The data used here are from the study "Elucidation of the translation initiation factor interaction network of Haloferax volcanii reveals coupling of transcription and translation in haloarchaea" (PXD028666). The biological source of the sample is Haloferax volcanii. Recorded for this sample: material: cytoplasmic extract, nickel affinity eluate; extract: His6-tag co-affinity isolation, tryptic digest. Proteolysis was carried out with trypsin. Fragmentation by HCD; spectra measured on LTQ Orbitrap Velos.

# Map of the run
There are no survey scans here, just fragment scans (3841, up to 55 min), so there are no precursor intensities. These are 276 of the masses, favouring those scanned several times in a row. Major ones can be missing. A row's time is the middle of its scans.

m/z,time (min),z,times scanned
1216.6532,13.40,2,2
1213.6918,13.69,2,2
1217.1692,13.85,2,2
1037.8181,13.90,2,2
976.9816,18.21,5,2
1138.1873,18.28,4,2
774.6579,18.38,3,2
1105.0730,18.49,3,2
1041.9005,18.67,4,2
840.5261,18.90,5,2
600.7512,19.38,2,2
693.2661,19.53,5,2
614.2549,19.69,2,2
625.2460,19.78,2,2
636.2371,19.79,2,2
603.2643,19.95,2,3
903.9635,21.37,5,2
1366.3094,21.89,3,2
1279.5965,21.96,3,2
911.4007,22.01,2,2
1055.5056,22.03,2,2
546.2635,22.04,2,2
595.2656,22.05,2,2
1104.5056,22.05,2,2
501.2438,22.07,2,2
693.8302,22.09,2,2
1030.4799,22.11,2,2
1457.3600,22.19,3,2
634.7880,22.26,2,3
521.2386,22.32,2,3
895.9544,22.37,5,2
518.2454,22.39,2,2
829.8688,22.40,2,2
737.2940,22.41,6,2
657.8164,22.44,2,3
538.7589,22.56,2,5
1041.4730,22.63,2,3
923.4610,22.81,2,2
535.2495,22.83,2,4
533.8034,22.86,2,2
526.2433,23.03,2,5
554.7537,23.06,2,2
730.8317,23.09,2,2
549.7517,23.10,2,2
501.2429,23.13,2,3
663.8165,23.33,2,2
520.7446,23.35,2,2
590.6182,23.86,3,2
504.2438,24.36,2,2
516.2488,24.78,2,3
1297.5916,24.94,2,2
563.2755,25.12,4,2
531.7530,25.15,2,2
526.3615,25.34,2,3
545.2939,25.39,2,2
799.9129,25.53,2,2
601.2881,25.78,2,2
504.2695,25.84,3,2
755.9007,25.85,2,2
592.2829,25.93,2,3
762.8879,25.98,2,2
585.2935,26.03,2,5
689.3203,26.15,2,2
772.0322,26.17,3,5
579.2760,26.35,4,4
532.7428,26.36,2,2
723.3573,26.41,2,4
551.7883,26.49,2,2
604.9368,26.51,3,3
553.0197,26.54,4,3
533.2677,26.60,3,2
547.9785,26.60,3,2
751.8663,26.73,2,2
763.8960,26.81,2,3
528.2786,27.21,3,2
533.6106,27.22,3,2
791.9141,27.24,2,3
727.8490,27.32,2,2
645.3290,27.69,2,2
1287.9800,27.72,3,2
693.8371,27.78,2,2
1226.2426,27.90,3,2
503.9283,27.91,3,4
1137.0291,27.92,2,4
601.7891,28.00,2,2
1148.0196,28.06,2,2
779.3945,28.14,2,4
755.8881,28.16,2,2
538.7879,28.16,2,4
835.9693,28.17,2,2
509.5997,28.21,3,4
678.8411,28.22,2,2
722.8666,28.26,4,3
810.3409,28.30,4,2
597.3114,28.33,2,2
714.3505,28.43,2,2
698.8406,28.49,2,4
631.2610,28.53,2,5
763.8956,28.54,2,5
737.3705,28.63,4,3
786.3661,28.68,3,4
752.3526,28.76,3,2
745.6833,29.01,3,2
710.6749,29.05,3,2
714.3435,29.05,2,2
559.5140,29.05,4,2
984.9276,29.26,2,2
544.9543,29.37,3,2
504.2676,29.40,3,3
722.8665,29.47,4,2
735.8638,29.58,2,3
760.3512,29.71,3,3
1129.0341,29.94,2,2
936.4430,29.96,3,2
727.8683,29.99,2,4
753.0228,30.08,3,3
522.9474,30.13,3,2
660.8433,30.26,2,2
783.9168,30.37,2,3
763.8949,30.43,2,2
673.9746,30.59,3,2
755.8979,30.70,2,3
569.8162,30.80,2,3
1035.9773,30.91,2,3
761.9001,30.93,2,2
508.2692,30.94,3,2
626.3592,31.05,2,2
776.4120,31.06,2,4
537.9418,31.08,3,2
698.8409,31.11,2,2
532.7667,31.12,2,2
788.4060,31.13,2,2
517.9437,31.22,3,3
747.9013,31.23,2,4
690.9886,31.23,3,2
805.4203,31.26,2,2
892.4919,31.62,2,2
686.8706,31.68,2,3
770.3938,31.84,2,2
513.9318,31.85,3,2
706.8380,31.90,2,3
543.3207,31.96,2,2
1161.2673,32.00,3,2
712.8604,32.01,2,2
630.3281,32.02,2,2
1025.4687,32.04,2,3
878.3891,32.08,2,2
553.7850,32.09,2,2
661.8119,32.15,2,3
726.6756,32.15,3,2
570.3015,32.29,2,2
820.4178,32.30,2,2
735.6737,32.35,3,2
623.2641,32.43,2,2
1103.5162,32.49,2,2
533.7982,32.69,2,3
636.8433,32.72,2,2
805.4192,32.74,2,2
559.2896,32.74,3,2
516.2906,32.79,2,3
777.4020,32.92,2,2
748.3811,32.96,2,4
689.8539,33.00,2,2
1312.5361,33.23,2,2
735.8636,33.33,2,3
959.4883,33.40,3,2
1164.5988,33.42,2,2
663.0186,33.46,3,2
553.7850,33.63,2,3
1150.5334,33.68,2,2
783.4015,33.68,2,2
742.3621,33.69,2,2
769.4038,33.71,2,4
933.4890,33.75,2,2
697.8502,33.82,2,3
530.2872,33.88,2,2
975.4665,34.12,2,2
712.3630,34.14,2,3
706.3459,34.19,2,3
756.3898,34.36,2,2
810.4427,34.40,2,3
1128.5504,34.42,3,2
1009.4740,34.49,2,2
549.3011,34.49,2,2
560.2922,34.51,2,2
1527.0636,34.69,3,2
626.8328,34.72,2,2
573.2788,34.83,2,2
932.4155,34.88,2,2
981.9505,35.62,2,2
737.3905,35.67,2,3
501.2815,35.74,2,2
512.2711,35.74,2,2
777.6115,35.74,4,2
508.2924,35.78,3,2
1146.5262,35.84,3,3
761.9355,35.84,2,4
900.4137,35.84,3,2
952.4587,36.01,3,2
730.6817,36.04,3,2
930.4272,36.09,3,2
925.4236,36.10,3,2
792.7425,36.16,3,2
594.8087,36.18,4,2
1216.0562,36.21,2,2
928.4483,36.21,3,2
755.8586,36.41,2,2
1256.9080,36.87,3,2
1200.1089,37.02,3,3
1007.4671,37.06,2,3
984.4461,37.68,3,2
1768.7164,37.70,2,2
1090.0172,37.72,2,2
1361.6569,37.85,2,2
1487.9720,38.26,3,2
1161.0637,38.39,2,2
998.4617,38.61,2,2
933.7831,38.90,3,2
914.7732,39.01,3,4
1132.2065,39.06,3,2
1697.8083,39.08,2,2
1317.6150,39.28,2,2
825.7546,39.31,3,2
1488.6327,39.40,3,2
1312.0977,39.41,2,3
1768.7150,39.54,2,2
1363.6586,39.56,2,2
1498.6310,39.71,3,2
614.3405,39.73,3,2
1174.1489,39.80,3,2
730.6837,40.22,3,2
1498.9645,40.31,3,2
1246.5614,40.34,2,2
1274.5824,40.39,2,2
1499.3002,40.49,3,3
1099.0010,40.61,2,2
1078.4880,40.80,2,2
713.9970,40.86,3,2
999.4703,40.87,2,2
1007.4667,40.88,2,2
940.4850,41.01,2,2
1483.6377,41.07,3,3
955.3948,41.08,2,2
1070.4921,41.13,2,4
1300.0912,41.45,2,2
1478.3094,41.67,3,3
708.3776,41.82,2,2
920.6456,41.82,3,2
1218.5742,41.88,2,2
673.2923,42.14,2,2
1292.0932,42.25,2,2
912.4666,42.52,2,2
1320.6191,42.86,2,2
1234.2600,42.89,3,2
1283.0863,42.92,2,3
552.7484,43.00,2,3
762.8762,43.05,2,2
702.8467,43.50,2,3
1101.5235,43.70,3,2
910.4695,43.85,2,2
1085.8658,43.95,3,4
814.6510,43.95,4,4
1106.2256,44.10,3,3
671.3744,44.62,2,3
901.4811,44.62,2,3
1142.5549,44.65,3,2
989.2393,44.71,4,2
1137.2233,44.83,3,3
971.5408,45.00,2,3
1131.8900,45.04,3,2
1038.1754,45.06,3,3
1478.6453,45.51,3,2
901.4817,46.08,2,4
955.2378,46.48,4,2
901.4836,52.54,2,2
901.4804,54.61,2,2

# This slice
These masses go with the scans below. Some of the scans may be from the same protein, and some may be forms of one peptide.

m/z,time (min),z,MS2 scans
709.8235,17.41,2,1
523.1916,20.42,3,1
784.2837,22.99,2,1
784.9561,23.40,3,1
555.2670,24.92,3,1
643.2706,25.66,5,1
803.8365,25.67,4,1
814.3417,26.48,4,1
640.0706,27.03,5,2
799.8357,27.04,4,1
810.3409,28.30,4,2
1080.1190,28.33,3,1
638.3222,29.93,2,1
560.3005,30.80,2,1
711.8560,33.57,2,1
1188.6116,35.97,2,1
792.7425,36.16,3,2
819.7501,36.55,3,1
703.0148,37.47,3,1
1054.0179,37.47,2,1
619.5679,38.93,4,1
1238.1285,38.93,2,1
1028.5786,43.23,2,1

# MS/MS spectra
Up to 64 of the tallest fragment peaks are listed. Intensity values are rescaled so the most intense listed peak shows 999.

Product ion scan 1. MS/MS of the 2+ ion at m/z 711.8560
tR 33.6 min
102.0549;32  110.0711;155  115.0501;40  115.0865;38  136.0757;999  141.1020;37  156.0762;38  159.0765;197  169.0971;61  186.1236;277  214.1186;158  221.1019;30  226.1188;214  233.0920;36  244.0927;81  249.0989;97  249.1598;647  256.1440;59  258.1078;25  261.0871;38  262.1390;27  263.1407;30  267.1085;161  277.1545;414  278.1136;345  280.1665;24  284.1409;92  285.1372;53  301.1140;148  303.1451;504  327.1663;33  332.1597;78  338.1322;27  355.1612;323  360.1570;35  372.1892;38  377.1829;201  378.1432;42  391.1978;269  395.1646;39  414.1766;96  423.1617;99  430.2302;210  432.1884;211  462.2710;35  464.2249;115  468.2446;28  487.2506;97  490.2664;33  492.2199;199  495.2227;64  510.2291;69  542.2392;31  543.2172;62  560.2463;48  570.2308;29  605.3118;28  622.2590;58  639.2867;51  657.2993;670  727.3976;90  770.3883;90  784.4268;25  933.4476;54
Fragment assignments:
- immonium E, 102.0549
- immonium H, 110.0711
- immonium Y, 136.0757
- NV-28 internal, 186.1236
- NV internal, 214.1186
- PQ internal, 226.1188
- EH-18 internal, 249.0989
- a2, 249.1598
- QE internal, 258.1078
- VY internal, 263.1407
- EH internal, 267.1085
- b2, 277.1545
- YN internal, 278.1136
- y2-18, 285.1372
- y2, 303.1451
- PQE internal, 355.1612
- y6-17(2+), 377.1829
- b3, 391.1978
- QEH internal, 395.1646
- y3-18, 414.1766
- y3, 432.1884
- a4, 462.2710
- LPQE internal, 468.2446
- b4, 490.2664
- PQEH internal, 492.2199
- y4-18, 542.2392
- y4-17, 543.2172
- y4, 560.2463
- y5-18, 639.2867
- y5, 657.2993
- y6, 770.3883
- y7, 933.4476
Ranked matches:
1. IYNVYLPQEHF (secure, 99%)

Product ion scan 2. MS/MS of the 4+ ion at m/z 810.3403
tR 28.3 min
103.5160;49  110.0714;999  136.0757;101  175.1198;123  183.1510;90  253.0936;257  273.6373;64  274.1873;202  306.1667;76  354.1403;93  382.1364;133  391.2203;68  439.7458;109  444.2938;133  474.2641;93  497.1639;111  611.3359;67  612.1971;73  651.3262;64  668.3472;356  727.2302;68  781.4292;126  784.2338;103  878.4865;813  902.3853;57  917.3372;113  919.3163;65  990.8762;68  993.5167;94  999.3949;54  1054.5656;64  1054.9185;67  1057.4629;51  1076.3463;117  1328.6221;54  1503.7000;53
Fragment assignments:
- immonium H, 110.0714
- immonium Y, 136.0757
- y1, 175.1198
- DH internal, 253.0936
- y2, 274.1873
- y5(2+), 306.1667
- a3, 354.1403
- b3, 382.1364
- y7(2+), 391.2203
- y8(2+), 439.7458
- y4, 474.2641
- b4, 497.1639
- y5, 611.3359
- b5, 612.1971
- y6-17, 651.3262
- y6, 668.3472
- b6, 727.2302
- y7, 781.4292
- b7, 784.2338
- y8, 878.4865
- b15(2+), 917.3372
- b16(2+), 990.8762
- y9, 993.5167
- b9, 1076.3463
Ranked matches:
1. [+42.0106]-SDHDDDGYEMPDREEFQHDPLGHAEVR (secure, 99%)

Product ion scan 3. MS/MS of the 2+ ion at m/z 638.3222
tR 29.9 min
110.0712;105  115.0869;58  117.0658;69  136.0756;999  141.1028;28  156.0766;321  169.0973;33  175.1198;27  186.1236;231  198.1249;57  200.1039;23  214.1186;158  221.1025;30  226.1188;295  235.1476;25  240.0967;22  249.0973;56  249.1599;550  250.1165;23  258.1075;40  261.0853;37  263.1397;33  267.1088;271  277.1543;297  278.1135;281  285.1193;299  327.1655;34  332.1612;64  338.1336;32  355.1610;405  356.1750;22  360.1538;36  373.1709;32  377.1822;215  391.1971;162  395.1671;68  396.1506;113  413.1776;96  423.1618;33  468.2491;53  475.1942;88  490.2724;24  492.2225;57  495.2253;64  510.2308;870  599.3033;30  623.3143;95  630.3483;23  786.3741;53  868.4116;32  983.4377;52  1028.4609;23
Relative to scan 1, this peptide measures about 147.07 Da lighter. Recurring here: that scan's b2 and b3. Moved by the same mass: that scan's y2 to 156.0766 (y1 here), y3 to 285.1193 (y2 here), y4 to 413.1776 (y3 here), y5 to 510.2308 (y4 here), y6 to 623.3143 (y5 here).
Fragment assignments:
- immonium H, 110.0712
- immonium Y, 136.0756
- y1, 156.0766
- NV-28 internal, 186.1236
- PQ-28 internal, 198.1249
- NV internal, 214.1186
- PQ internal, 226.1188
- QE-18 internal, 240.0967
- a2, 249.1599
- YN-28 internal, 250.1165
- QE internal, 258.1075
- VY internal, 263.1397
- y2-18, 267.1088
- b2, 277.1543
- YN internal, 278.1135
- y2, 285.1193
- PQE internal, 355.1610
- YNV internal, 377.1822
- b3, 391.1971
- y3-18, 395.1671
- y3-17, 396.1506
- y3, 413.1776
- y4-18, 492.2225
- y4, 510.2308
- y5, 623.3143
- y6, 786.3741
- y7-17, 868.4116
Ranked matches:
1. IYNVYLPQEH (secure, 99%)

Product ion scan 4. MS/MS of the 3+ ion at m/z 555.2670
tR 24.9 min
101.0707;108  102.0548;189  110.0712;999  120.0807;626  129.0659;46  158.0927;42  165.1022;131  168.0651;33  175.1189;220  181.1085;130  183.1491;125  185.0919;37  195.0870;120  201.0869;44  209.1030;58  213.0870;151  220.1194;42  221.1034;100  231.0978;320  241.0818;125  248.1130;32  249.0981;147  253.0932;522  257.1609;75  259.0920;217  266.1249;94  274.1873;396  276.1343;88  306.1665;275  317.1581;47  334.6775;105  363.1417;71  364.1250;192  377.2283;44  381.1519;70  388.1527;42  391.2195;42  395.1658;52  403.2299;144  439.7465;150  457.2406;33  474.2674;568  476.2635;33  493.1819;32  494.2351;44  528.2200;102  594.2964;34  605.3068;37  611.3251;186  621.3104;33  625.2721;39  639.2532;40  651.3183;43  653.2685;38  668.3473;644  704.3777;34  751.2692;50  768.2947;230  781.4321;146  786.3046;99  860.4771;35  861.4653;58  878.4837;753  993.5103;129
Relative to scan 2, this peptide measures about 1574.55 Da lighter. Recurring here: that scan's y5, y5(2+), y6, y7, y7(2+), y8, y8(2+) and y9.
Fragment assignments:
- immonium Q, 101.0707
- a1, 102.0548
- immonium H, 110.0712
- immonium F, 120.0807
- y1-17, 158.0927
- y1, 175.1189
- HA-28 internal, 181.1085
- DP-28 internal, 185.0919
- GH internal, 195.0870
- AE internal, 201.0869
- HA internal, 209.1030
- DP internal, 213.0870
- a2, 231.0978
- b2-18, 241.0818
- HD internal, 253.0932
- y2-17, 257.1609
- b2, 259.0920
- QH internal, 266.1249
- y2, 274.1873
- FQ internal, 276.1343
- y5(2+), 306.1665
- y6(2+), 334.6775
- QHD internal, 381.1519
- b3-18, 388.1527
- y7(2+), 391.2195
- GHAE internal, 395.1658
- y3, 403.2299
- y8(2+), 439.7465
- y4-17, 457.2406
- y4, 474.2674
- PLGHA internal, 476.2635
- FQHD internal, 528.2200
- y5-17, 594.2964
- PLGHAE internal, 605.3068
- y5, 611.3251
- y11-17(2+), 621.3104
- y6-17, 651.3183
- b5-18, 653.2685
- y6, 668.3473
- b6-18, 768.2947
- y7, 781.4321
- b6, 786.3046
- y8-18, 860.4771
- y8-17, 861.4653
- y8, 878.4837
- y9, 993.5103
Ranked matches:
1. EEFQHDPLGHAEVR (secure, 99%)

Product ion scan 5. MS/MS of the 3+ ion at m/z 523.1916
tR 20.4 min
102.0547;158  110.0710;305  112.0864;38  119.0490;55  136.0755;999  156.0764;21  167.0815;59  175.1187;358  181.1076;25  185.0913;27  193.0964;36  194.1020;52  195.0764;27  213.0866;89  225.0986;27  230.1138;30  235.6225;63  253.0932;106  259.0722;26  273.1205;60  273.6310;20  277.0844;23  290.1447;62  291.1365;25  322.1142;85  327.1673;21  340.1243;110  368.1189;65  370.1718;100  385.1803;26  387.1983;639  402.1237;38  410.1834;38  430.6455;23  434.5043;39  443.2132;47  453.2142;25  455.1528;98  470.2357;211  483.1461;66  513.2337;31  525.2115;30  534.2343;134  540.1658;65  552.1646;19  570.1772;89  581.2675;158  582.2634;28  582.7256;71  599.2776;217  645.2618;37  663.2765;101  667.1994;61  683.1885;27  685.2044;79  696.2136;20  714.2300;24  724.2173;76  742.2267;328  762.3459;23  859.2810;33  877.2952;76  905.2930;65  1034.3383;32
Fragment assignments:
- immonium E, 102.0547
- immonium H, 110.0710
- immonium R-17, 112.0864
- immonium Y, 136.0755
- y1, 175.1187
- PD-28 internal, 185.0913
- y3(2+), 194.1020
- PD internal, 213.0866
- DH-28 internal, 225.0986
- DH internal, 253.0932
- EM[+15.9949]-18 internal, 259.0722
- y2-17, 273.1205
- EM[+15.9949] internal, 277.0844
- y2, 290.1447
- b3-18, 322.1142
- b3, 340.1243
- DHD internal, 368.1189
- y3-17, 370.1718
- y3, 387.1983
- b4, 455.1528
- y4-64, 470.2357
- DHDD internal, 483.1461
- y4, 534.2343
- b5-18, 552.1646
- b5, 570.1772
- y5-64, 599.2776
- y5-18, 645.2618
- y5, 663.2765
- b6-18, 667.1994
- b6, 685.2044
- a7, 714.2300
- b7-18, 724.2173
- b7, 742.2267
- y6-64, 762.3459
- a8, 877.2952
- b8, 905.2930
- b9, 1034.3383
Ranked matches:
1. SDHDDDGYEM[+15.9949]PDR (secure, 99%)

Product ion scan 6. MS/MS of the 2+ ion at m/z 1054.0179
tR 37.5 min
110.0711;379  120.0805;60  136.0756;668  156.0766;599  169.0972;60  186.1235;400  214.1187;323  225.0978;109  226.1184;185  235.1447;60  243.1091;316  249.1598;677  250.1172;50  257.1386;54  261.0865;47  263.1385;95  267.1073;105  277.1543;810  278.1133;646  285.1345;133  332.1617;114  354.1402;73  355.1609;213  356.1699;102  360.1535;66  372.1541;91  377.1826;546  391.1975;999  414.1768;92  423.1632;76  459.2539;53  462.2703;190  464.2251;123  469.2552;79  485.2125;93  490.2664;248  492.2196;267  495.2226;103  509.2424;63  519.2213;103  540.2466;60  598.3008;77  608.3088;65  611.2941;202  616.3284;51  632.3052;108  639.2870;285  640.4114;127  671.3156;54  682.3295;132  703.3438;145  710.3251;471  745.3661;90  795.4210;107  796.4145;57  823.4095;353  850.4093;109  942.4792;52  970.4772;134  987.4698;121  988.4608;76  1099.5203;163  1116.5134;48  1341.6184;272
Relative to scan 1, the neutral mass is about 684.32 Da heavier. Recurring here: scan 1's b2, b3 and b4. Moved by the same mass: that scan's y2 to 987.4698 (y8 here), y3 to 1116.5134 (y9 here), y5 to 1341.6184 (y11 here).
Fragment assignments:
- immonium H, 110.0711
- immonium F, 120.0805
- immonium Y, 136.0756
- y1, 156.0766
- NV-28 internal, 186.1235
- NV internal, 214.1187
- y2-18, 225.0978
- PQ internal, 226.1184
- VY-28 internal, 235.1447
- y2, 243.1091
- a2, 249.1598
- YN-28 internal, 250.1172
- HF-28 internal, 257.1386
- VY internal, 263.1385
- EH internal, 267.1073
- b2, 277.1543
- YN internal, 278.1133
- HF internal, 285.1345
- y3-18, 354.1402
- PQE internal, 355.1609
- HFA internal, 356.1699
- y3, 372.1541
- YNV internal, 377.1826
- b3, 391.1975
- EHF internal, 414.1768
- a4, 462.2703
- HFAL internal, 469.2552
- EHFA internal, 485.2125
- b4, 490.2664
- PQEH internal, 492.2196
- y4, 519.2213
- YNVY internal, 540.2466
- y5, 632.3052
- PQEHF internal, 639.2870
- y11(2+), 671.3156
- y6, 703.3438
- PQEHFA internal, 710.3251
- y7, 850.4093
- y8, 987.4698
- y9, 1116.5134
- y11, 1341.6184
Ranked matches:
1. IYNVYLPQEHFALFESH (secure, 99%)

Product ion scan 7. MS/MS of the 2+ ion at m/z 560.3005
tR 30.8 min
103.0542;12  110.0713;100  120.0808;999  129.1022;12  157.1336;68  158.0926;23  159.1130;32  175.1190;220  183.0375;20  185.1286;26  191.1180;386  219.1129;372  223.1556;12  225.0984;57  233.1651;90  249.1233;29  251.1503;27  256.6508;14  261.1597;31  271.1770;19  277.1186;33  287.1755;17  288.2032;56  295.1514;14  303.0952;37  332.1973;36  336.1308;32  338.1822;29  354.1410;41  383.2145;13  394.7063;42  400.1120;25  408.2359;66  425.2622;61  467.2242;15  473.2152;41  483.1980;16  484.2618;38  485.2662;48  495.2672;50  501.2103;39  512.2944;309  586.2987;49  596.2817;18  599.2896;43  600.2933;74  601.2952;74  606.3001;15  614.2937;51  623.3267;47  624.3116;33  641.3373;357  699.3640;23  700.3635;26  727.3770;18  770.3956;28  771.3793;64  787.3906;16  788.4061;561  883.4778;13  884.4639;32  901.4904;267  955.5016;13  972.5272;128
Fragment assignments:
- immonium H, 110.0713
- immonium F, 120.0808
- AL-28 internal, 157.1336
- y1-17, 158.0926
- y1, 175.1190
- AL internal, 185.1286
- a2, 191.1180
- b2, 219.1129
- HL-28 internal, 223.1556
- SH internal, 225.0984
- LF-28 internal, 233.1651
- FE-28 internal, 249.1233
- HL internal, 251.1503
- y4(2+), 256.6508
- LF internal, 261.1597
- y2-17, 271.1770
- FE internal, 277.1186
- y2, 288.2032
- b3, 332.1973
- ESH-18 internal, 336.1308
- SHL internal, 338.1822
- ESH internal, 354.1410
- y6(2+), 394.7063
- y3-17, 408.2359
- y3, 425.2622
- ESHL internal, 467.2242
- y4-17, 495.2672
- FESH internal, 501.2103
- y4, 512.2944
- y5-18, 623.3267
- y5-17, 624.3116
- y5, 641.3373
- y6-18, 770.3956
- y6-17, 771.3793
- y6, 788.4061
- y7-18, 883.4778
- y7-17, 884.4639
- y7, 901.4904
- y8-17, 955.5016
- y8, 972.5272
Ranked matches:
1. FALFESHLR (secure, 99%)

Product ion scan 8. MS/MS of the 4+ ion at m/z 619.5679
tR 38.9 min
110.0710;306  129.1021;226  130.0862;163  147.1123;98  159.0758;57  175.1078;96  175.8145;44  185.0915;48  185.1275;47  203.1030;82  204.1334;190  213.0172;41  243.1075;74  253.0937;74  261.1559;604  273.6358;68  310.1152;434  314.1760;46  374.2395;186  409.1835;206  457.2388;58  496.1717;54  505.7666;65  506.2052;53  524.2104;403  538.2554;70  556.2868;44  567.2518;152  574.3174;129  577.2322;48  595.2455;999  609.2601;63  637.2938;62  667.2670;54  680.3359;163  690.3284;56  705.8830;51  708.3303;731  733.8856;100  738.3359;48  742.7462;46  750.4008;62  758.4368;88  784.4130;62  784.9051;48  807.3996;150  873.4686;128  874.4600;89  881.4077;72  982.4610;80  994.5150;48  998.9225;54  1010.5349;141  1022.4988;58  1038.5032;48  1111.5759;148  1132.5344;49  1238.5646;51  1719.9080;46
Fragment assignments:
- immonium H, 110.0710
- y1-18, 129.1021
- y1-17, 130.0862
- y1, 147.1123
- TG internal, 159.0758
- TT-28 internal, 175.1078
- TT-18 internal, 185.0915
- AL internal, 185.1275
- TT internal, 203.1030
- y2, 204.1334
- GAN internal, 243.1075
- HD internal, 253.0937
- y3, 261.1559
- b3, 310.1152
- y4, 374.2395
- b4, 409.1835
- y10(2+), 505.7666
- b5-18, 506.2052
- b5, 524.2104
- y11(2+), 556.2868
- a6, 567.2518
- y6, 574.3174
- b6-18, 577.2322
- b6, 595.2455
- a7, 680.3359
- b7-18, 690.3284
- b7, 708.3303
- y15(2+), 733.8856
- y8, 758.4368
- y16(2+), 784.4130
- b8, 807.3996
- y9, 873.4686
- y10, 1010.5349
- y11, 1111.5759
Ranked matches:
1. DGHVDALVTTGANLTHDAIEAIGGK (secure, 99%)

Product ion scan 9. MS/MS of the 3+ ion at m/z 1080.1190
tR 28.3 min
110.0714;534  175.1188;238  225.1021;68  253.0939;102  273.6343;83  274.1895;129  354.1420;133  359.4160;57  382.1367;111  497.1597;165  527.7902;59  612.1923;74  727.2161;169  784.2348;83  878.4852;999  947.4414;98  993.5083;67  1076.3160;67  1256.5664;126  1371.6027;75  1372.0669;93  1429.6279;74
Same neutral mass as scan 2, at another charge and at about the same time. Shared peaks include scan 2's b4, b5, b6, b7, y1, y2, y8 and y9.
Fragment assignments:
- immonium H, 110.0714
- y1, 175.1188
- DH internal, 253.0939
- y2, 274.1895
- a3, 354.1420
- b3, 382.1367
- b4, 497.1597
- b5, 612.1923
- b6, 727.2161
- b7, 784.2348
- y8, 878.4852
- y9, 993.5083
- y21(2+), 1256.5664
- y23(2+), 1371.6027
Ranked matches:
1. [+42.0106]-SDHDDDGYEMPDREEFQHDPLGHAEVR (probable, 90%)

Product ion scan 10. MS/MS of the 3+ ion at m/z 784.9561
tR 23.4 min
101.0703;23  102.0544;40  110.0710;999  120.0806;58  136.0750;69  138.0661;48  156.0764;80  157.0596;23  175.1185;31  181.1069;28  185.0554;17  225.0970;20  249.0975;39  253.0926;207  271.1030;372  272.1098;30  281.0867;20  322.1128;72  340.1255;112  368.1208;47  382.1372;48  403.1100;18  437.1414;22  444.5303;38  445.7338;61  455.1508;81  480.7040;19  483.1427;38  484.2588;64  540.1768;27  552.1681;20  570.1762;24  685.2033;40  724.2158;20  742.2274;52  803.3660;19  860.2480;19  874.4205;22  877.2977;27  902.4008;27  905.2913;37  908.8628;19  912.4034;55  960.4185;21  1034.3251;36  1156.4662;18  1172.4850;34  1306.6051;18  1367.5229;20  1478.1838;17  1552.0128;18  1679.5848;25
Relative to scan 5, this peptide measures about 785.29 Da heavier. Shared peaks include that scan's b3, b4, b5, b6, b7, b8 and b9. Shifted by that mass: scan 5's y1 to 960.4185 (y7 here), y3 to 1172.4850 (y9 here).
Fragment assignments:
- immonium Q, 101.0703
- immonium E, 102.0544
- immonium H, 110.0710
- immonium F, 120.0806
- immonium Y, 136.0750
- b2-18, 185.0554
- y2-18, 253.0926
- y2, 271.1030
- b3-18, 322.1128
- b3, 340.1255
- DHD internal, 368.1208
- y3-17, 382.1372
- DDDG internal, 403.1100
- b4-18, 437.1414
- b4, 455.1508
- y7(2+), 480.7040
- DHDD internal, 483.1427
- b5-18, 552.1681
- b5, 570.1762
- b6, 685.2033
- b7-18, 724.2158
- b7, 742.2274
- a8, 877.2977
- b8, 905.2913
- y7, 960.4185
- b9, 1034.3251
- y9, 1172.4850
Ranked matches:
1. SDHDDDGYEM[+15.9949]PDREEFQHD (secure, 99%)

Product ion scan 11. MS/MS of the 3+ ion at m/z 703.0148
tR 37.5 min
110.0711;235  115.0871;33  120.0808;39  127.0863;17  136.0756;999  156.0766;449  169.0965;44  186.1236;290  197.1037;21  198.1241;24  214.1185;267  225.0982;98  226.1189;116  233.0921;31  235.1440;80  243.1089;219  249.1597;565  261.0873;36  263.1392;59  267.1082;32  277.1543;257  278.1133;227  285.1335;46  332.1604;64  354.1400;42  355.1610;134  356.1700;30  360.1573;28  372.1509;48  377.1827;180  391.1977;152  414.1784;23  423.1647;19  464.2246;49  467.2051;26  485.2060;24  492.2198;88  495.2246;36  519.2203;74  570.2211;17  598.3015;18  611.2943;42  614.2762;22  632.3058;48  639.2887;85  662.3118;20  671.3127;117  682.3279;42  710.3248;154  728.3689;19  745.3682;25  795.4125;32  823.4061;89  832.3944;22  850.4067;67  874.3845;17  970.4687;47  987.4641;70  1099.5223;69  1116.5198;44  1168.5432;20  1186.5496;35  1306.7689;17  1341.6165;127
The same neutral mass as scan 6, in a different charge state and at about the same time. Recurring here: scan 6's y3, y4, y5, y7, y8, y9, y11 and y11(2+).
Fragment assignments:
- immonium H, 110.0711
- immonium F, 120.0808
- immonium Y, 136.0756
- y1, 156.0766
- NV-28 internal, 186.1236
- PQ-28 internal, 198.1241
- NV internal, 214.1185
- y2-18, 225.0982
- PQ internal, 226.1189
- VY-28 internal, 235.1440
- y2, 243.1089
- a2, 249.1597
- VY internal, 263.1392
- EH internal, 267.1082
- b2, 277.1543
- YN internal, 278.1133
- HF internal, 285.1335
- y3-18, 354.1400
- PQE internal, 355.1610
- HFA internal, 356.1700
- y3, 372.1509
- YNV internal, 377.1827
- b3, 391.1977
- EHF internal, 414.1784
- PQEH internal, 492.2198
- y4, 519.2203
- y10-17(2+), 614.2762
- y5, 632.3058
- PQEHF internal, 639.2887
- y11-18(2+), 662.3118
- y11(2+), 671.3127
- PQEHFA internal, 710.3248
- y7-18, 832.3944
- y7, 850.4067
- y8, 987.4641
- y9, 1116.5198
- y11, 1341.6165
Ranked matches:
1. IYNVYLPQEHFALFESH (secure, 99%)

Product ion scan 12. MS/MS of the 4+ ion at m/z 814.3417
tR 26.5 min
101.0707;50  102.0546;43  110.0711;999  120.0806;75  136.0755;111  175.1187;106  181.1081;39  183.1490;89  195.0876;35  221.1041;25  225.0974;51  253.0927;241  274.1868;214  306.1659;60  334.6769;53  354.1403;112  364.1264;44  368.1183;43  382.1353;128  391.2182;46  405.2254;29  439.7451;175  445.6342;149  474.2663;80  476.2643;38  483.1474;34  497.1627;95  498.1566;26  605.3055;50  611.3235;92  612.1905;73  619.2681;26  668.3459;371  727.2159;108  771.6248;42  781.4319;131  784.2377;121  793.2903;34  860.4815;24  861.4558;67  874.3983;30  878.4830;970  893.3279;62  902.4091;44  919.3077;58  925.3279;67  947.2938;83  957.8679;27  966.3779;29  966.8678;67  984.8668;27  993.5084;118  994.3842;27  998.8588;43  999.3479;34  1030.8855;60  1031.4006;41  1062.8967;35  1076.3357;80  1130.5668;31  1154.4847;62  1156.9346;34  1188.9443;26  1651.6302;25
Relative to scan 9, this peptide measures about 16.00 Da heavier. Recurring here: scan 9's b4, b5, b6, b7, y1, y2, y8 and y9.
Fragment assignments:
- immonium Q, 101.0707
- a1, 102.0546
- immonium H, 110.0711
- immonium F, 120.0806
- immonium Y, 136.0755
- y1, 175.1187
- GH internal, 195.0876
- DH-28 internal, 225.0974
- DH internal, 253.0927
- y2, 274.1868
- y5(2+), 306.1659
- y6(2+), 334.6769
- a3, 354.1403
- b3-18, 364.1264
- DHD internal, 368.1183
- b3, 382.1353
- y7(2+), 391.2182
- PLGH internal, 405.2254
- y8(2+), 439.7451
- y4, 474.2663
- PLGHA internal, 476.2643
- DHDD internal, 483.1474
- b4, 497.1627
- PLGHAE internal, 605.3055
- y5, 611.3235
- b5, 612.1905
- y6, 668.3459
- b6, 727.2159
- y7, 781.4319
- b7, 784.2377
- y8-17, 861.4558
- y8, 878.4830
- a8, 919.3077
- b15(2+), 925.3279
- b8, 947.2938
- y9, 993.5084
- b25(3+), 994.3842
- b16(2+), 998.8588
- b17(2+), 1062.8967
- b9, 1076.3357
- y10, 1130.5668
Ranked matches:
1. [+42.0106]-SDHDDDGYEM[+15.9949]PDREEFQHDPLGHAEVR (secure, 99%)

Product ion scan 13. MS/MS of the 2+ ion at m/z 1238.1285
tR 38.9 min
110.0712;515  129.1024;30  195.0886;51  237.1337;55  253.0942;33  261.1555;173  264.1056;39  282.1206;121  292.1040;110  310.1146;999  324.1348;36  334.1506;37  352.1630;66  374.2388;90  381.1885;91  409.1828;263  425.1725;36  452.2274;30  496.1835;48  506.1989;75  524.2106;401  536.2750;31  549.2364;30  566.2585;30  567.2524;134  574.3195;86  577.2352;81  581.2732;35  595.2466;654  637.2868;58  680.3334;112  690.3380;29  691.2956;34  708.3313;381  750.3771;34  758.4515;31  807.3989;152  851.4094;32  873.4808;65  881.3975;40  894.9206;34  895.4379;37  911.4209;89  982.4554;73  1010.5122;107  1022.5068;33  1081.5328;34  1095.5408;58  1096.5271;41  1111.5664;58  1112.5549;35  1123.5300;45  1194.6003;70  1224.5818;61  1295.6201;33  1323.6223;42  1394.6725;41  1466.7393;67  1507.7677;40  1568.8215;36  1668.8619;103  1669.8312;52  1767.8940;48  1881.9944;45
The same neutral mass as scan 8, in a different charge state and at about the same time. The peaks in common include scan 8's b6, b7, b8, y3, y4, y6, y10 and y11.
Fragment assignments:
- immonium H, 110.0712
- y1-18, 129.1024
- GH internal, 195.0886
- HV internal, 237.1337
- HD internal, 253.0942
- y3, 261.1555
- a3, 282.1206
- b3-18, 292.1040
- b3, 310.1146
- HVD internal, 352.1630
- y4, 374.2388
- a4, 381.1885
- b4, 409.1828
- b5-18, 506.1989
- b5, 524.2106
- a6, 567.2524
- y6, 574.3195
- b6-18, 577.2352
- b6, 595.2466
- a7, 680.3334
- b7, 708.3313
- b8, 807.3989
- b18(2+), 894.9206
- y10, 1010.5122
- y11, 1111.5664
- y17, 1668.8619
Ranked matches:
1. DGHVDALVTTGANLTHDAIEAIGGK (secure, 99%)

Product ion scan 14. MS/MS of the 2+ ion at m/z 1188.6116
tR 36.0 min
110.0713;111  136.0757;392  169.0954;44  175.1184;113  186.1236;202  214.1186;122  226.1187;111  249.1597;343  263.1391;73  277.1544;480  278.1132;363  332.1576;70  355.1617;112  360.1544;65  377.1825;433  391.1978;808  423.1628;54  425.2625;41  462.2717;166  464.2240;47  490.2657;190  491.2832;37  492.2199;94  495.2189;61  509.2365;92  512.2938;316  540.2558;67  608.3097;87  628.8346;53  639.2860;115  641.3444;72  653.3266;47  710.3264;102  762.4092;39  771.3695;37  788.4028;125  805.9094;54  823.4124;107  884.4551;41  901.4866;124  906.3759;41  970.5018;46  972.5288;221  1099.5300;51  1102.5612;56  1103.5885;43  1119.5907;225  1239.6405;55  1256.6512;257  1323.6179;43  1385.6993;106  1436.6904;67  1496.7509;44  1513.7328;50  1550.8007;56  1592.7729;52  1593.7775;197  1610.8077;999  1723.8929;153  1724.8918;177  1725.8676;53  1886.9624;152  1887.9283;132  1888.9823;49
Compared with scan 11, the neutral mass is about 269.19 Da heavier. Shared peaks include scan 11's b2 and b3. Shifted by that mass: scan 11's y1 to 425.2625 (y3 here), y2 to 512.2938 (y4 here), y3 to 641.3444 (y5 here), y4 to 788.4028 (y6 here), y5 to 901.4866 (y7 here).
Fragment assignments:
- immonium H, 110.0713
- immonium Y, 136.0757
- y1, 175.1184
- NV-28 internal, 186.1236
- NV internal, 214.1186
- PQ internal, 226.1187
- a2, 249.1597
- VY internal, 263.1391
- b2, 277.1544
- YN internal, 278.1132
- PQE internal, 355.1617
- YNV internal, 377.1825
- b3, 391.1978
- y3, 425.2625
- a4, 462.2717
- b4, 490.2657
- PQEH internal, 492.2199
- y4, 512.2938
- y10(2+), 628.8346
- PQEHF internal, 639.2860
- y5, 641.3444
- b5, 653.3266
- PQEHFA internal, 710.3264
- y6-17, 771.3695
- y6, 788.4028
- y13(2+), 805.9094
- y7-17, 884.4551
- y7, 901.4866
- y8, 972.5288
- b9-18, 1102.5612
- y9, 1119.5907
- y10-17, 1239.6405
- y10, 1256.6512
- y11, 1385.6993
- y12-17, 1496.7509
- y12, 1513.7328
- y13-18, 1592.7729
- y13-17, 1593.7775
- y13, 1610.8077
- y14, 1723.8929
- y14 M+1, 1724.8918
- y15, 1886.9624
Ranked matches:
1. IYNVYLPQEHFALFESHLR (secure, 99%)

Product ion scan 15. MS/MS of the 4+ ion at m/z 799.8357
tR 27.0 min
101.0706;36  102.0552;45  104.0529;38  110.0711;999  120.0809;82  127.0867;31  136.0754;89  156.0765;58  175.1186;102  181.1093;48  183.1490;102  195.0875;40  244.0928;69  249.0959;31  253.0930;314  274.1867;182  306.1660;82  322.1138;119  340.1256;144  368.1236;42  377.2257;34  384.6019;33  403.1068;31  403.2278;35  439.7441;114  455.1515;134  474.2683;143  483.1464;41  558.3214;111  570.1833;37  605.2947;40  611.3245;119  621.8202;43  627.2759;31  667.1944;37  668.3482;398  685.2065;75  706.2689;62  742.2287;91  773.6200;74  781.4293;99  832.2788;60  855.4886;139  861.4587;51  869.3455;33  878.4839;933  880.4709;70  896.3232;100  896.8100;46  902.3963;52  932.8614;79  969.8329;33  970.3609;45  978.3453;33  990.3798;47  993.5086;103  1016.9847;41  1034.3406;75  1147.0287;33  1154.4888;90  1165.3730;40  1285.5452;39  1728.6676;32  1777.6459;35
Relative to scan 2, this peptide measures about 42.02 Da lighter. Recurring here: that scan's y4, y5, y5(2+), y6, y7, y8, y8(2+) and y9. Moved by the same mass: that scan's b3 to 340.1256, b4 to 455.1515, b5 to 570.1833, b6 to 685.2065, b7 to 742.2287.
Fragment assignments:
- immonium Q, 101.0706
- immonium E, 102.0552
- immonium M, 104.0529
- immonium H, 110.0711
- immonium F, 120.0809
- immonium Y, 136.0754
- y1, 175.1186
- GH internal, 195.0875
- DH internal, 253.0930
- y2, 274.1867
- y5(2+), 306.1660
- b3-18, 322.1138
- b3, 340.1256
- DDDG internal, 403.1068
- y3, 403.2278
- y8(2+), 439.7441
- b4, 455.1515
- y4, 474.2683
- DHDD internal, 483.1464
- b5, 570.1833
- y5, 611.3245
- PDREE internal, 627.2759
- b6-18, 667.1944
- y6, 668.3482
- b6, 685.2065
- b7, 742.2287
- b19(3+), 773.6200
- y7, 781.4293
- y8-17, 861.4587
- y8, 878.4839
- b15(2+), 896.3232
- y9, 993.5086
- b9, 1034.3406
- b10, 1165.3730
Ranked matches:
1. SDHDDDGYEMPDREEFQHDPLGHAEVR (secure, 99%)

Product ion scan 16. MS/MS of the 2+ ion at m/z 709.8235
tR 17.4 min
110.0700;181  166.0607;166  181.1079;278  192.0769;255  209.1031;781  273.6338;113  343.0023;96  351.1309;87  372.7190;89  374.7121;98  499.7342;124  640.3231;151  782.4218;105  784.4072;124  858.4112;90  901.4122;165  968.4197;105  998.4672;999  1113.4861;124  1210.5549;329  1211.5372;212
Fragment assignments:
- immonium H, 110.0700
- a2, 181.1079
- b2, 209.1031
- y10(2+), 499.7342
- y6, 640.3231
- y9, 901.4122
- y10, 998.4672
- y11, 1113.4861
- y12, 1210.5549
Ranked matches:
1. AHPDPSSSPSHGSR (probable, 90%)

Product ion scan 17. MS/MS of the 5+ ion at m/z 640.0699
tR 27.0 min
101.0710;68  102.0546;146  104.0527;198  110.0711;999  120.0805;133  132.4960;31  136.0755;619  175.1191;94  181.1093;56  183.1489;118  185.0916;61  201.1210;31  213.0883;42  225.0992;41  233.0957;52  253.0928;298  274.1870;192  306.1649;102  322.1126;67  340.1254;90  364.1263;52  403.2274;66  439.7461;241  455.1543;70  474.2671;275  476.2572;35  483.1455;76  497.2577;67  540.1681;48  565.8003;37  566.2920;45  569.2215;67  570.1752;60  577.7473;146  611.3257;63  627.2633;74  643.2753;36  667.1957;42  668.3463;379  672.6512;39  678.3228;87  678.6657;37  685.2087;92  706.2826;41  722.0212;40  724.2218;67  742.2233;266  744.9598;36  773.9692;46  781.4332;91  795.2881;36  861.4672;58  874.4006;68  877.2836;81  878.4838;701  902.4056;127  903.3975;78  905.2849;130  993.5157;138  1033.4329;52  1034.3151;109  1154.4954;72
Same neutral mass as scan 15, at another charge and at about the same time. Recurring here: scan 15's y4, y5, y5(2+), y6, y7, y8, y8(2+) and y9.
Fragment assignments:
- immonium Q, 101.0710
- immonium E, 102.0546
- immonium M, 104.0527
- immonium H, 110.0711
- immonium F, 120.0805
- immonium Y, 136.0755
- y1, 175.1191
- PD-28 internal, 185.0916
- PD internal, 213.0883
- DH-28 internal, 225.0992
- DH internal, 253.0928
- y2, 274.1870
- y5(2+), 306.1649
- b3-18, 322.1126
- b3, 340.1254
- y3, 403.2274
- y8(2+), 439.7461
- b4, 455.1543
- y4, 474.2671
- DHDD internal, 483.1455
- y9(2+), 497.2577
- b5, 570.1752
- y5, 611.3257
- b6-18, 667.1957
- y6, 668.3463
- b6, 685.2087
- b7-18, 724.2218
- b7, 742.2233
- y7, 781.4332
- y8-17, 861.4672
- y8, 878.4838
- b8, 905.2849
- y9, 993.5157
- b9, 1034.3151
Ranked matches:
1. SDHDDDGYEMPDREEFQHDPLGHAEVR (secure, 99%)

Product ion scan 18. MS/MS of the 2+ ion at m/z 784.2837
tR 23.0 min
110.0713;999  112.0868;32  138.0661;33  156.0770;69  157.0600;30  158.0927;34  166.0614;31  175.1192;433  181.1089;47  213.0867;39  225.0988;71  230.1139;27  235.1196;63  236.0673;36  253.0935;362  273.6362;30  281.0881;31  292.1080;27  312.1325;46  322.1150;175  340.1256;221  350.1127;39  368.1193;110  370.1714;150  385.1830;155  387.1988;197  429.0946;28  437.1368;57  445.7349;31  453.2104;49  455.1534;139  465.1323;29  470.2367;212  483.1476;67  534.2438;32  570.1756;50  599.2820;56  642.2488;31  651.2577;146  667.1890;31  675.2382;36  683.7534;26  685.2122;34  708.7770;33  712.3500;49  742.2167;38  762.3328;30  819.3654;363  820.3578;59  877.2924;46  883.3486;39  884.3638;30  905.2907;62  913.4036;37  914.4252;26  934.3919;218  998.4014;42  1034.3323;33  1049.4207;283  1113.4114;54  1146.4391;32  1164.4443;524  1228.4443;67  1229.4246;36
The same neutral mass as scan 5, at another charge, but 3 min later. Recurring here: scan 5's b5, b6, b7, b8, b9, y1, y3 and y4.
Fragment assignments:
- immonium H, 110.0713
- immonium R-17, 112.0868
- y1-17, 158.0927
- y1, 175.1192
- PD internal, 213.0867
- DH-28 internal, 225.0988
- DH internal, 253.0935
- a3, 312.1325
- b3-18, 322.1150
- b3, 340.1256
- DHD internal, 368.1193
- y3-17, 370.1714
- y3, 387.1988
- b4-18, 437.1368
- b4, 455.1534
- y4-64, 470.2367
- DHDD internal, 483.1476
- y4, 534.2438
- b5, 570.1756
- y5-64, 599.2820
- b6-18, 667.1890
- b6, 685.2122
- b7, 742.2167
- y7-64, 819.3654
- a8, 877.2924
- y7, 883.3486
- b8, 905.2907
- y8-64, 934.3919
- y8, 998.4014
- b9, 1034.3323
- y9-64, 1049.4207
- y9, 1113.4114
- y10-64, 1164.4443
- y10, 1228.4443
Ranked matches:
1. SDHDDDGYEM[+15.9949]PDR (secure, 99%)

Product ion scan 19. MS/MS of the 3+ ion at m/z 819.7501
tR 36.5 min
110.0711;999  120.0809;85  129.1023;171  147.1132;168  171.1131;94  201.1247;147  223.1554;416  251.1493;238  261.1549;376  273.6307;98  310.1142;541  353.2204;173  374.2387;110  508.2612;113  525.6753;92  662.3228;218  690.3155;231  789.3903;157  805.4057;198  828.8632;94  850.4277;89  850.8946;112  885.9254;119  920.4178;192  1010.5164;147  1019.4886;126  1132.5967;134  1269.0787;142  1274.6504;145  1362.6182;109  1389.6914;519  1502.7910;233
Fragment assignments:
- immonium H, 110.0711
- y1-18, 129.1023
- y1, 147.1132
- IG internal, 171.1131
- VT internal, 201.1247
- y3, 261.1549
- b3, 310.1142
- y4, 374.2387
- a7, 662.3228
- b7, 690.3155
- b8, 789.3903
- b18(2+), 885.9254
- y10, 1010.5164
Ranked matches:
1. DGHVD[-18.0106]ALVTTGANLTHDAIEAIGGK (outside chance, 35%)
2. none of these (favoured, 65%)

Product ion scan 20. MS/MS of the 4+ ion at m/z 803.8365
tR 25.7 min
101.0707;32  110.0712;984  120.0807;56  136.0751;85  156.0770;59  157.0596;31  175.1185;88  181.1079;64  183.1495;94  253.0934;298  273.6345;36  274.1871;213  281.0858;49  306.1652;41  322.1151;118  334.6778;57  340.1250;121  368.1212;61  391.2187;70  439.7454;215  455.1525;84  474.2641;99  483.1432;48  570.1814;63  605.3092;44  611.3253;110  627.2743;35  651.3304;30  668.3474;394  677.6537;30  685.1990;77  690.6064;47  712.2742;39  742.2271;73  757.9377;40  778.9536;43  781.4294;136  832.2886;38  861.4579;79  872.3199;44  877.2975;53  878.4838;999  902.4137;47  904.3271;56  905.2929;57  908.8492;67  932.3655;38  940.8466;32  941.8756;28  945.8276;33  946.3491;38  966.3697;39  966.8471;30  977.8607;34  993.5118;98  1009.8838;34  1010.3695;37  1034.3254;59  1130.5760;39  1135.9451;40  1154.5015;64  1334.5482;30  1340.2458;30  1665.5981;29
Against scan 15, the neutral mass is about 16.00 Da heavier. Shared peaks include scan 15's y4, y5, y5(2+), y6, y7, y8, y8(2+) and y9. Moved by the same mass, divided by the ion's charge: scan 15's b15(2+) to 904.3271, b19(3+) to 778.9536.
Fragment assignments:
- immonium Q, 101.0707
- immonium H, 110.0712
- immonium F, 120.0807
- immonium Y, 136.0751
- y1, 175.1185
- DH internal, 253.0934
- y2, 274.1871
- y5(2+), 306.1652
- b3-18, 322.1151
- y6(2+), 334.6778
- b3, 340.1250
- DHD internal, 368.1212
- y7(2+), 391.2187
- y8(2+), 439.7454
- b4, 455.1525
- y4, 474.2641
- DHDD internal, 483.1432
- b5, 570.1814
- y5, 611.3253
- PDREE internal, 627.2743
- y6, 668.3474
- b6, 685.1990
- b7, 742.2271
- b19(3+), 778.9536
- y7, 781.4294
- y8-17, 861.4579
- a8, 877.2975
- y8, 878.4838
- b15(2+), 904.3271
- b8, 905.2929
- b16(2+), 977.8607
- y9, 993.5118
- b9, 1034.3254
- y10, 1130.5760
Ranked matches:
1. SDHDDDGYEM[+15.9949]PDREEFQHDPLGHAEVR (secure, 99%)

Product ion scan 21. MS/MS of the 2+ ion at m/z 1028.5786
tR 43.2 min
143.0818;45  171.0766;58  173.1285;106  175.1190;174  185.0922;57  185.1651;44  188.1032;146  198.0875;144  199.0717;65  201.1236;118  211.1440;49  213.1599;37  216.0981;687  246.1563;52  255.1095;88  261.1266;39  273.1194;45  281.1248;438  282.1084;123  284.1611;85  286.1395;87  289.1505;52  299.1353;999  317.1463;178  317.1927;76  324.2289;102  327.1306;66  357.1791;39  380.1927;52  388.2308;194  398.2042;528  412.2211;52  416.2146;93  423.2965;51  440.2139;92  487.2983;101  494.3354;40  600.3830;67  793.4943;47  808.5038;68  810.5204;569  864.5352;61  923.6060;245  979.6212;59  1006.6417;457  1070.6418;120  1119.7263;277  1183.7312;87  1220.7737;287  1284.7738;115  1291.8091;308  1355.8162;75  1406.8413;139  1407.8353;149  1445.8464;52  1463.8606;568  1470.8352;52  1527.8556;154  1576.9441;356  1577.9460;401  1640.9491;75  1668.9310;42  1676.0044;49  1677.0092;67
Fragment assignments:
- AA internal, 143.0818
- TV-28 internal, 173.1285
- y1, 175.1190
- VL-28 internal, 185.1651
- a2, 188.1032
- b2-18, 198.0875
- b2-17, 199.0717
- TV internal, 201.1236
- LP internal, 211.1440
- VL internal, 213.1599
- b2, 216.0981
- y2, 246.1563
- IM[+15.9949] internal, 261.1266
- LGD internal, 286.1395
- a3, 289.1505
- b3-18, 299.1353
- b3, 317.1463
- y3, 317.1927
- LPL internal, 324.2289
- LGDA internal, 357.1791
- y4, 388.2308
- b4-18, 398.2042
- b4, 416.2146
- PLLV internal, 423.2965
- y5, 487.2983
- PLLVA internal, 494.3354
- y6, 600.3830
- y8-17, 793.4943
- y8, 810.5204
- y9, 923.6060
- y10-64, 1006.6417
- y10, 1070.6418
- y11-64, 1119.7263
- y11, 1183.7312
- y12-64, 1220.7737
- y12, 1284.7738
- y13-64, 1291.8091
- y13, 1355.8162
- y14-64, 1406.8413
- y14-64 M+1, 1407.8353
- y15-64, 1463.8606
- y14, 1470.8352
- y15, 1527.8556
- y16-64, 1576.9441
- y16-64 M+1, 1577.9460
- y16, 1640.9491
- b16, 1668.9310
- y17-64, 1676.0044
- y17-64 M+1, 1677.0092
Ranked matches:
1. NTTVLGDATIM[+15.9949]LPLLVAAAR (secure, 99%)

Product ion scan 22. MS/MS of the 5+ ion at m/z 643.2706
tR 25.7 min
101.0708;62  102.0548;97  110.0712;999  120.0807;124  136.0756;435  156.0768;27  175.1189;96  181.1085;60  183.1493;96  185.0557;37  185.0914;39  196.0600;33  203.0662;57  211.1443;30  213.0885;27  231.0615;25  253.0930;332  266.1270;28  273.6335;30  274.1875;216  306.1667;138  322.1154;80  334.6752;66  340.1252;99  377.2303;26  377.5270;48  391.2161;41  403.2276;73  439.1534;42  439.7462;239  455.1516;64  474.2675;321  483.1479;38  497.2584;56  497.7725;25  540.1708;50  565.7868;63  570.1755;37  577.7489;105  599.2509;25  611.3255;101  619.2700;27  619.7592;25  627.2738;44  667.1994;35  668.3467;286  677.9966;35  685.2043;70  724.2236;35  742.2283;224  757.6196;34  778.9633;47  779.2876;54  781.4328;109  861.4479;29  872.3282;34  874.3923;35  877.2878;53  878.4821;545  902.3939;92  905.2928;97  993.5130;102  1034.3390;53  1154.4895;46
Same neutral mass as scan 20, at another charge and at about the same time. Shared peaks include that scan's y5(2+), y6, y6(2+), y7, y7(2+), y8, y8(2+) and y9.
Fragment assignments:
- immonium Q, 101.0708
- immonium E, 102.0548
- immonium H, 110.0712
- immonium F, 120.0807
- immonium Y, 136.0756
- y1, 175.1189
- PL-28 internal, 183.1493
- b2-18, 185.0557
- PD-28 internal, 185.0914
- b2, 203.0662
- PL internal, 211.1443
- PD internal, 213.0885
- DD internal, 231.0615
- DH internal, 253.0930
- QH internal, 266.1270
- y2, 274.1875
- y5(2+), 306.1667
- b3-18, 322.1154
- y6(2+), 334.6752
- b3, 340.1252
- y10(3+), 377.5270
- y7(2+), 391.2161
- y3, 403.2276
- y8(2+), 439.7462
- b4, 455.1516
- y4, 474.2675
- DHDD internal, 483.1479
- y9(2+), 497.2584
- y10(2+), 565.7868
- b5, 570.1755
- y5, 611.3255
- PDREE internal, 627.2738
- b6-18, 667.1994
- y6, 668.3467
- y17(3+), 677.9966
- b6, 685.2043
- b7-18, 724.2236
- b7, 742.2283
- b19(3+), 778.9633
- y7, 781.4328
- y8-17, 861.4479
- y8, 878.4821
- b8, 905.2928
- y9, 993.5130
- b9, 1034.3390
Ranked matches:
1. SDHDDDGYEM[+15.9949]PDREEFQHDPLGHAEVR (secure, 99%)

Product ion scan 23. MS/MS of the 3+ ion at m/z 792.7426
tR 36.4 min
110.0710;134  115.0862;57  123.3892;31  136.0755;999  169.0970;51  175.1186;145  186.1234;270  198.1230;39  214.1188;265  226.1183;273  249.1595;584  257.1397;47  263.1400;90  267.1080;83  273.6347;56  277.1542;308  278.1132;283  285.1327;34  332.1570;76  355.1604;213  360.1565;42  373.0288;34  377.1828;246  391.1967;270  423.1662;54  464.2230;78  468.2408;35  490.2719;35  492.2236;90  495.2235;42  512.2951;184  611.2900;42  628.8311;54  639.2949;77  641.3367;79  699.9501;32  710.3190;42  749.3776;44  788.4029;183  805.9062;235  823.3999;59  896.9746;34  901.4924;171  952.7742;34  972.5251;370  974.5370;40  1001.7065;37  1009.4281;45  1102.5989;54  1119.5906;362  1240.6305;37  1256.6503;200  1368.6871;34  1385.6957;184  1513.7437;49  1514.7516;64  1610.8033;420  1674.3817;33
The same neutral mass as scan 14, in a different charge state and at about the same time. Shared peaks include that scan's y8, y9, y10, y10(2+), y11, y12, y13 and y13(2+).
Fragment assignments:
- immonium H, 110.0710
- immonium Y, 136.0755
- y1, 175.1186
- NV-28 internal, 186.1234
- PQ-28 internal, 198.1230
- NV internal, 214.1188
- PQ internal, 226.1183
- a2, 249.1595
- HF-28 internal, 257.1397
- VY internal, 263.1400
- EH internal, 267.1080
- b2, 277.1542
- YN internal, 278.1132
- HF internal, 285.1327
- PQE internal, 355.1604
- YNV internal, 377.1828
- b3, 391.1967
- LPQE internal, 468.2408
- y4, 512.2951
- y10(2+), 628.8311
- y5, 641.3367
- y6, 788.4029
- y13(2+), 805.9062
- y7, 901.4924
- y8, 972.5251
- y9, 1119.5906
- y10, 1256.6503
- y11, 1385.6957
- y12, 1513.7437
- y12 M+1, 1514.7516
- y13, 1610.8033
Ranked matches:
1. IYNVYLPQEHFALFESHLR (secure, 99%)

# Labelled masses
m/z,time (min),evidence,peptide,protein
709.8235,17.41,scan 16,AHPDPSSSPSHGSR,Deoxyhypusine synthase (A0A8T5CR17)
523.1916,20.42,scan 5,SDHDDDGYEM[+15.9949]PDR,Deoxyhypusine synthase (A0A8T5CR17)
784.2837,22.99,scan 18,SDHDDDGYEM[+15.9949]PDR,Deoxyhypusine synthase (A0A8T5CR17)
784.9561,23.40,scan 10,SDHDDDGYEM[+15.9949]PDREEFQHD,Deoxyhypusine synthase (A0A8T5CR17)
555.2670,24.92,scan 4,EEFQHDPLGHAEVR,Deoxyhypusine synthase (A0A8T5CR17)
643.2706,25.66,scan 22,SDHDDDGYEM[+15.9949]PDREEFQHDPLGHAEVR,Deoxyhypusine synthase (A0A8T5CR17)
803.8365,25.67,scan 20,SDHDDDGYEM[+15.9949]PDREEFQHDPLGHAEVR,Deoxyhypusine synthase (A0A8T5CR17)
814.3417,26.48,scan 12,[+42.0106]-SDHDDDGYEM[+15.9949]PDREEFQHDPLGHAEVR,Deoxyhypusine synthase (A0A8T5CR17)
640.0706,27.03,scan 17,SDHDDDGYEMPDREEFQHDPLGHAEVR,Deoxyhypusine synthase (A0A8T5CR17)
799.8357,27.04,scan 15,SDHDDDGYEMPDREEFQHDPLGHAEVR,Deoxyhypusine synthase (A0A8T5CR17)
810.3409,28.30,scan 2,[+42.0106]-SDHDDDGYEMPDREEFQHDPLGHAEVR,Deoxyhypusine synthase (A0A8T5CR17)
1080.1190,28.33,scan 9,[+42.0106]-SDHDDDGYEMPDREEFQHDPLGHAEVR,Deoxyhypusine synthase (A0A8T5CR17)
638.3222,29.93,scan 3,IYNVYLPQEH,Deoxyhypusine synthase (A0A8T5CR17)
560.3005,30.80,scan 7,FALFESHLR,Deoxyhypusine synthase (A0A8T5CR17)
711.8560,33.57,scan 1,IYNVYLPQEHF,Deoxyhypusine synthase (A0A8T5CR17)
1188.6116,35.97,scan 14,IYNVYLPQEHFALFESHLR,Deoxyhypusine synthase (A0A8T5CR17)
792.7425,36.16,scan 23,IYNVYLPQEHFALFESHLR,Deoxyhypusine synthase (A0A8T5CR17)
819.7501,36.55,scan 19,DGHVD[-18.0106]ALVTTGANLTHDAIEAIGGK (only a guess),"Deoxyhypusine synthase (A0A8T5CR17), if the peptide is right"
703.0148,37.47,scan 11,IYNVYLPQEHFALFESH,Deoxyhypusine synthase (A0A8T5CR17)
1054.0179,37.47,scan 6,IYNVYLPQEHFALFESH,Deoxyhypusine synthase (A0A8T5CR17)
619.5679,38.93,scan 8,DGHVDALVTTGANLTHDAIEAIGGK,Deoxyhypusine synthase (A0A8T5CR17)
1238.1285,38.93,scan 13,DGHVDALVTTGANLTHDAIEAIGGK,Deoxyhypusine synthase (A0A8T5CR17)
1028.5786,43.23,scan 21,NTTVLGDATIM[+15.9949]LPLLVAAAR,Deoxyhypusine synthase (A0A8T5CR17)

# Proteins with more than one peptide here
- Scans 1, 2, 3, 4, 5, 6, 7, 8, 9, 10, 11, 12, 13, 14, 15, 16, 17, 18, 20, 21, 22 and 23: 12 peptides of Deoxyhypusine synthase (JK351_15705, A0A8T5CR17). These scans cover residues 2-28, 91-115, 121-134, 161-179 and 336-355 of its 359 residues. Scan 19 may belong here too.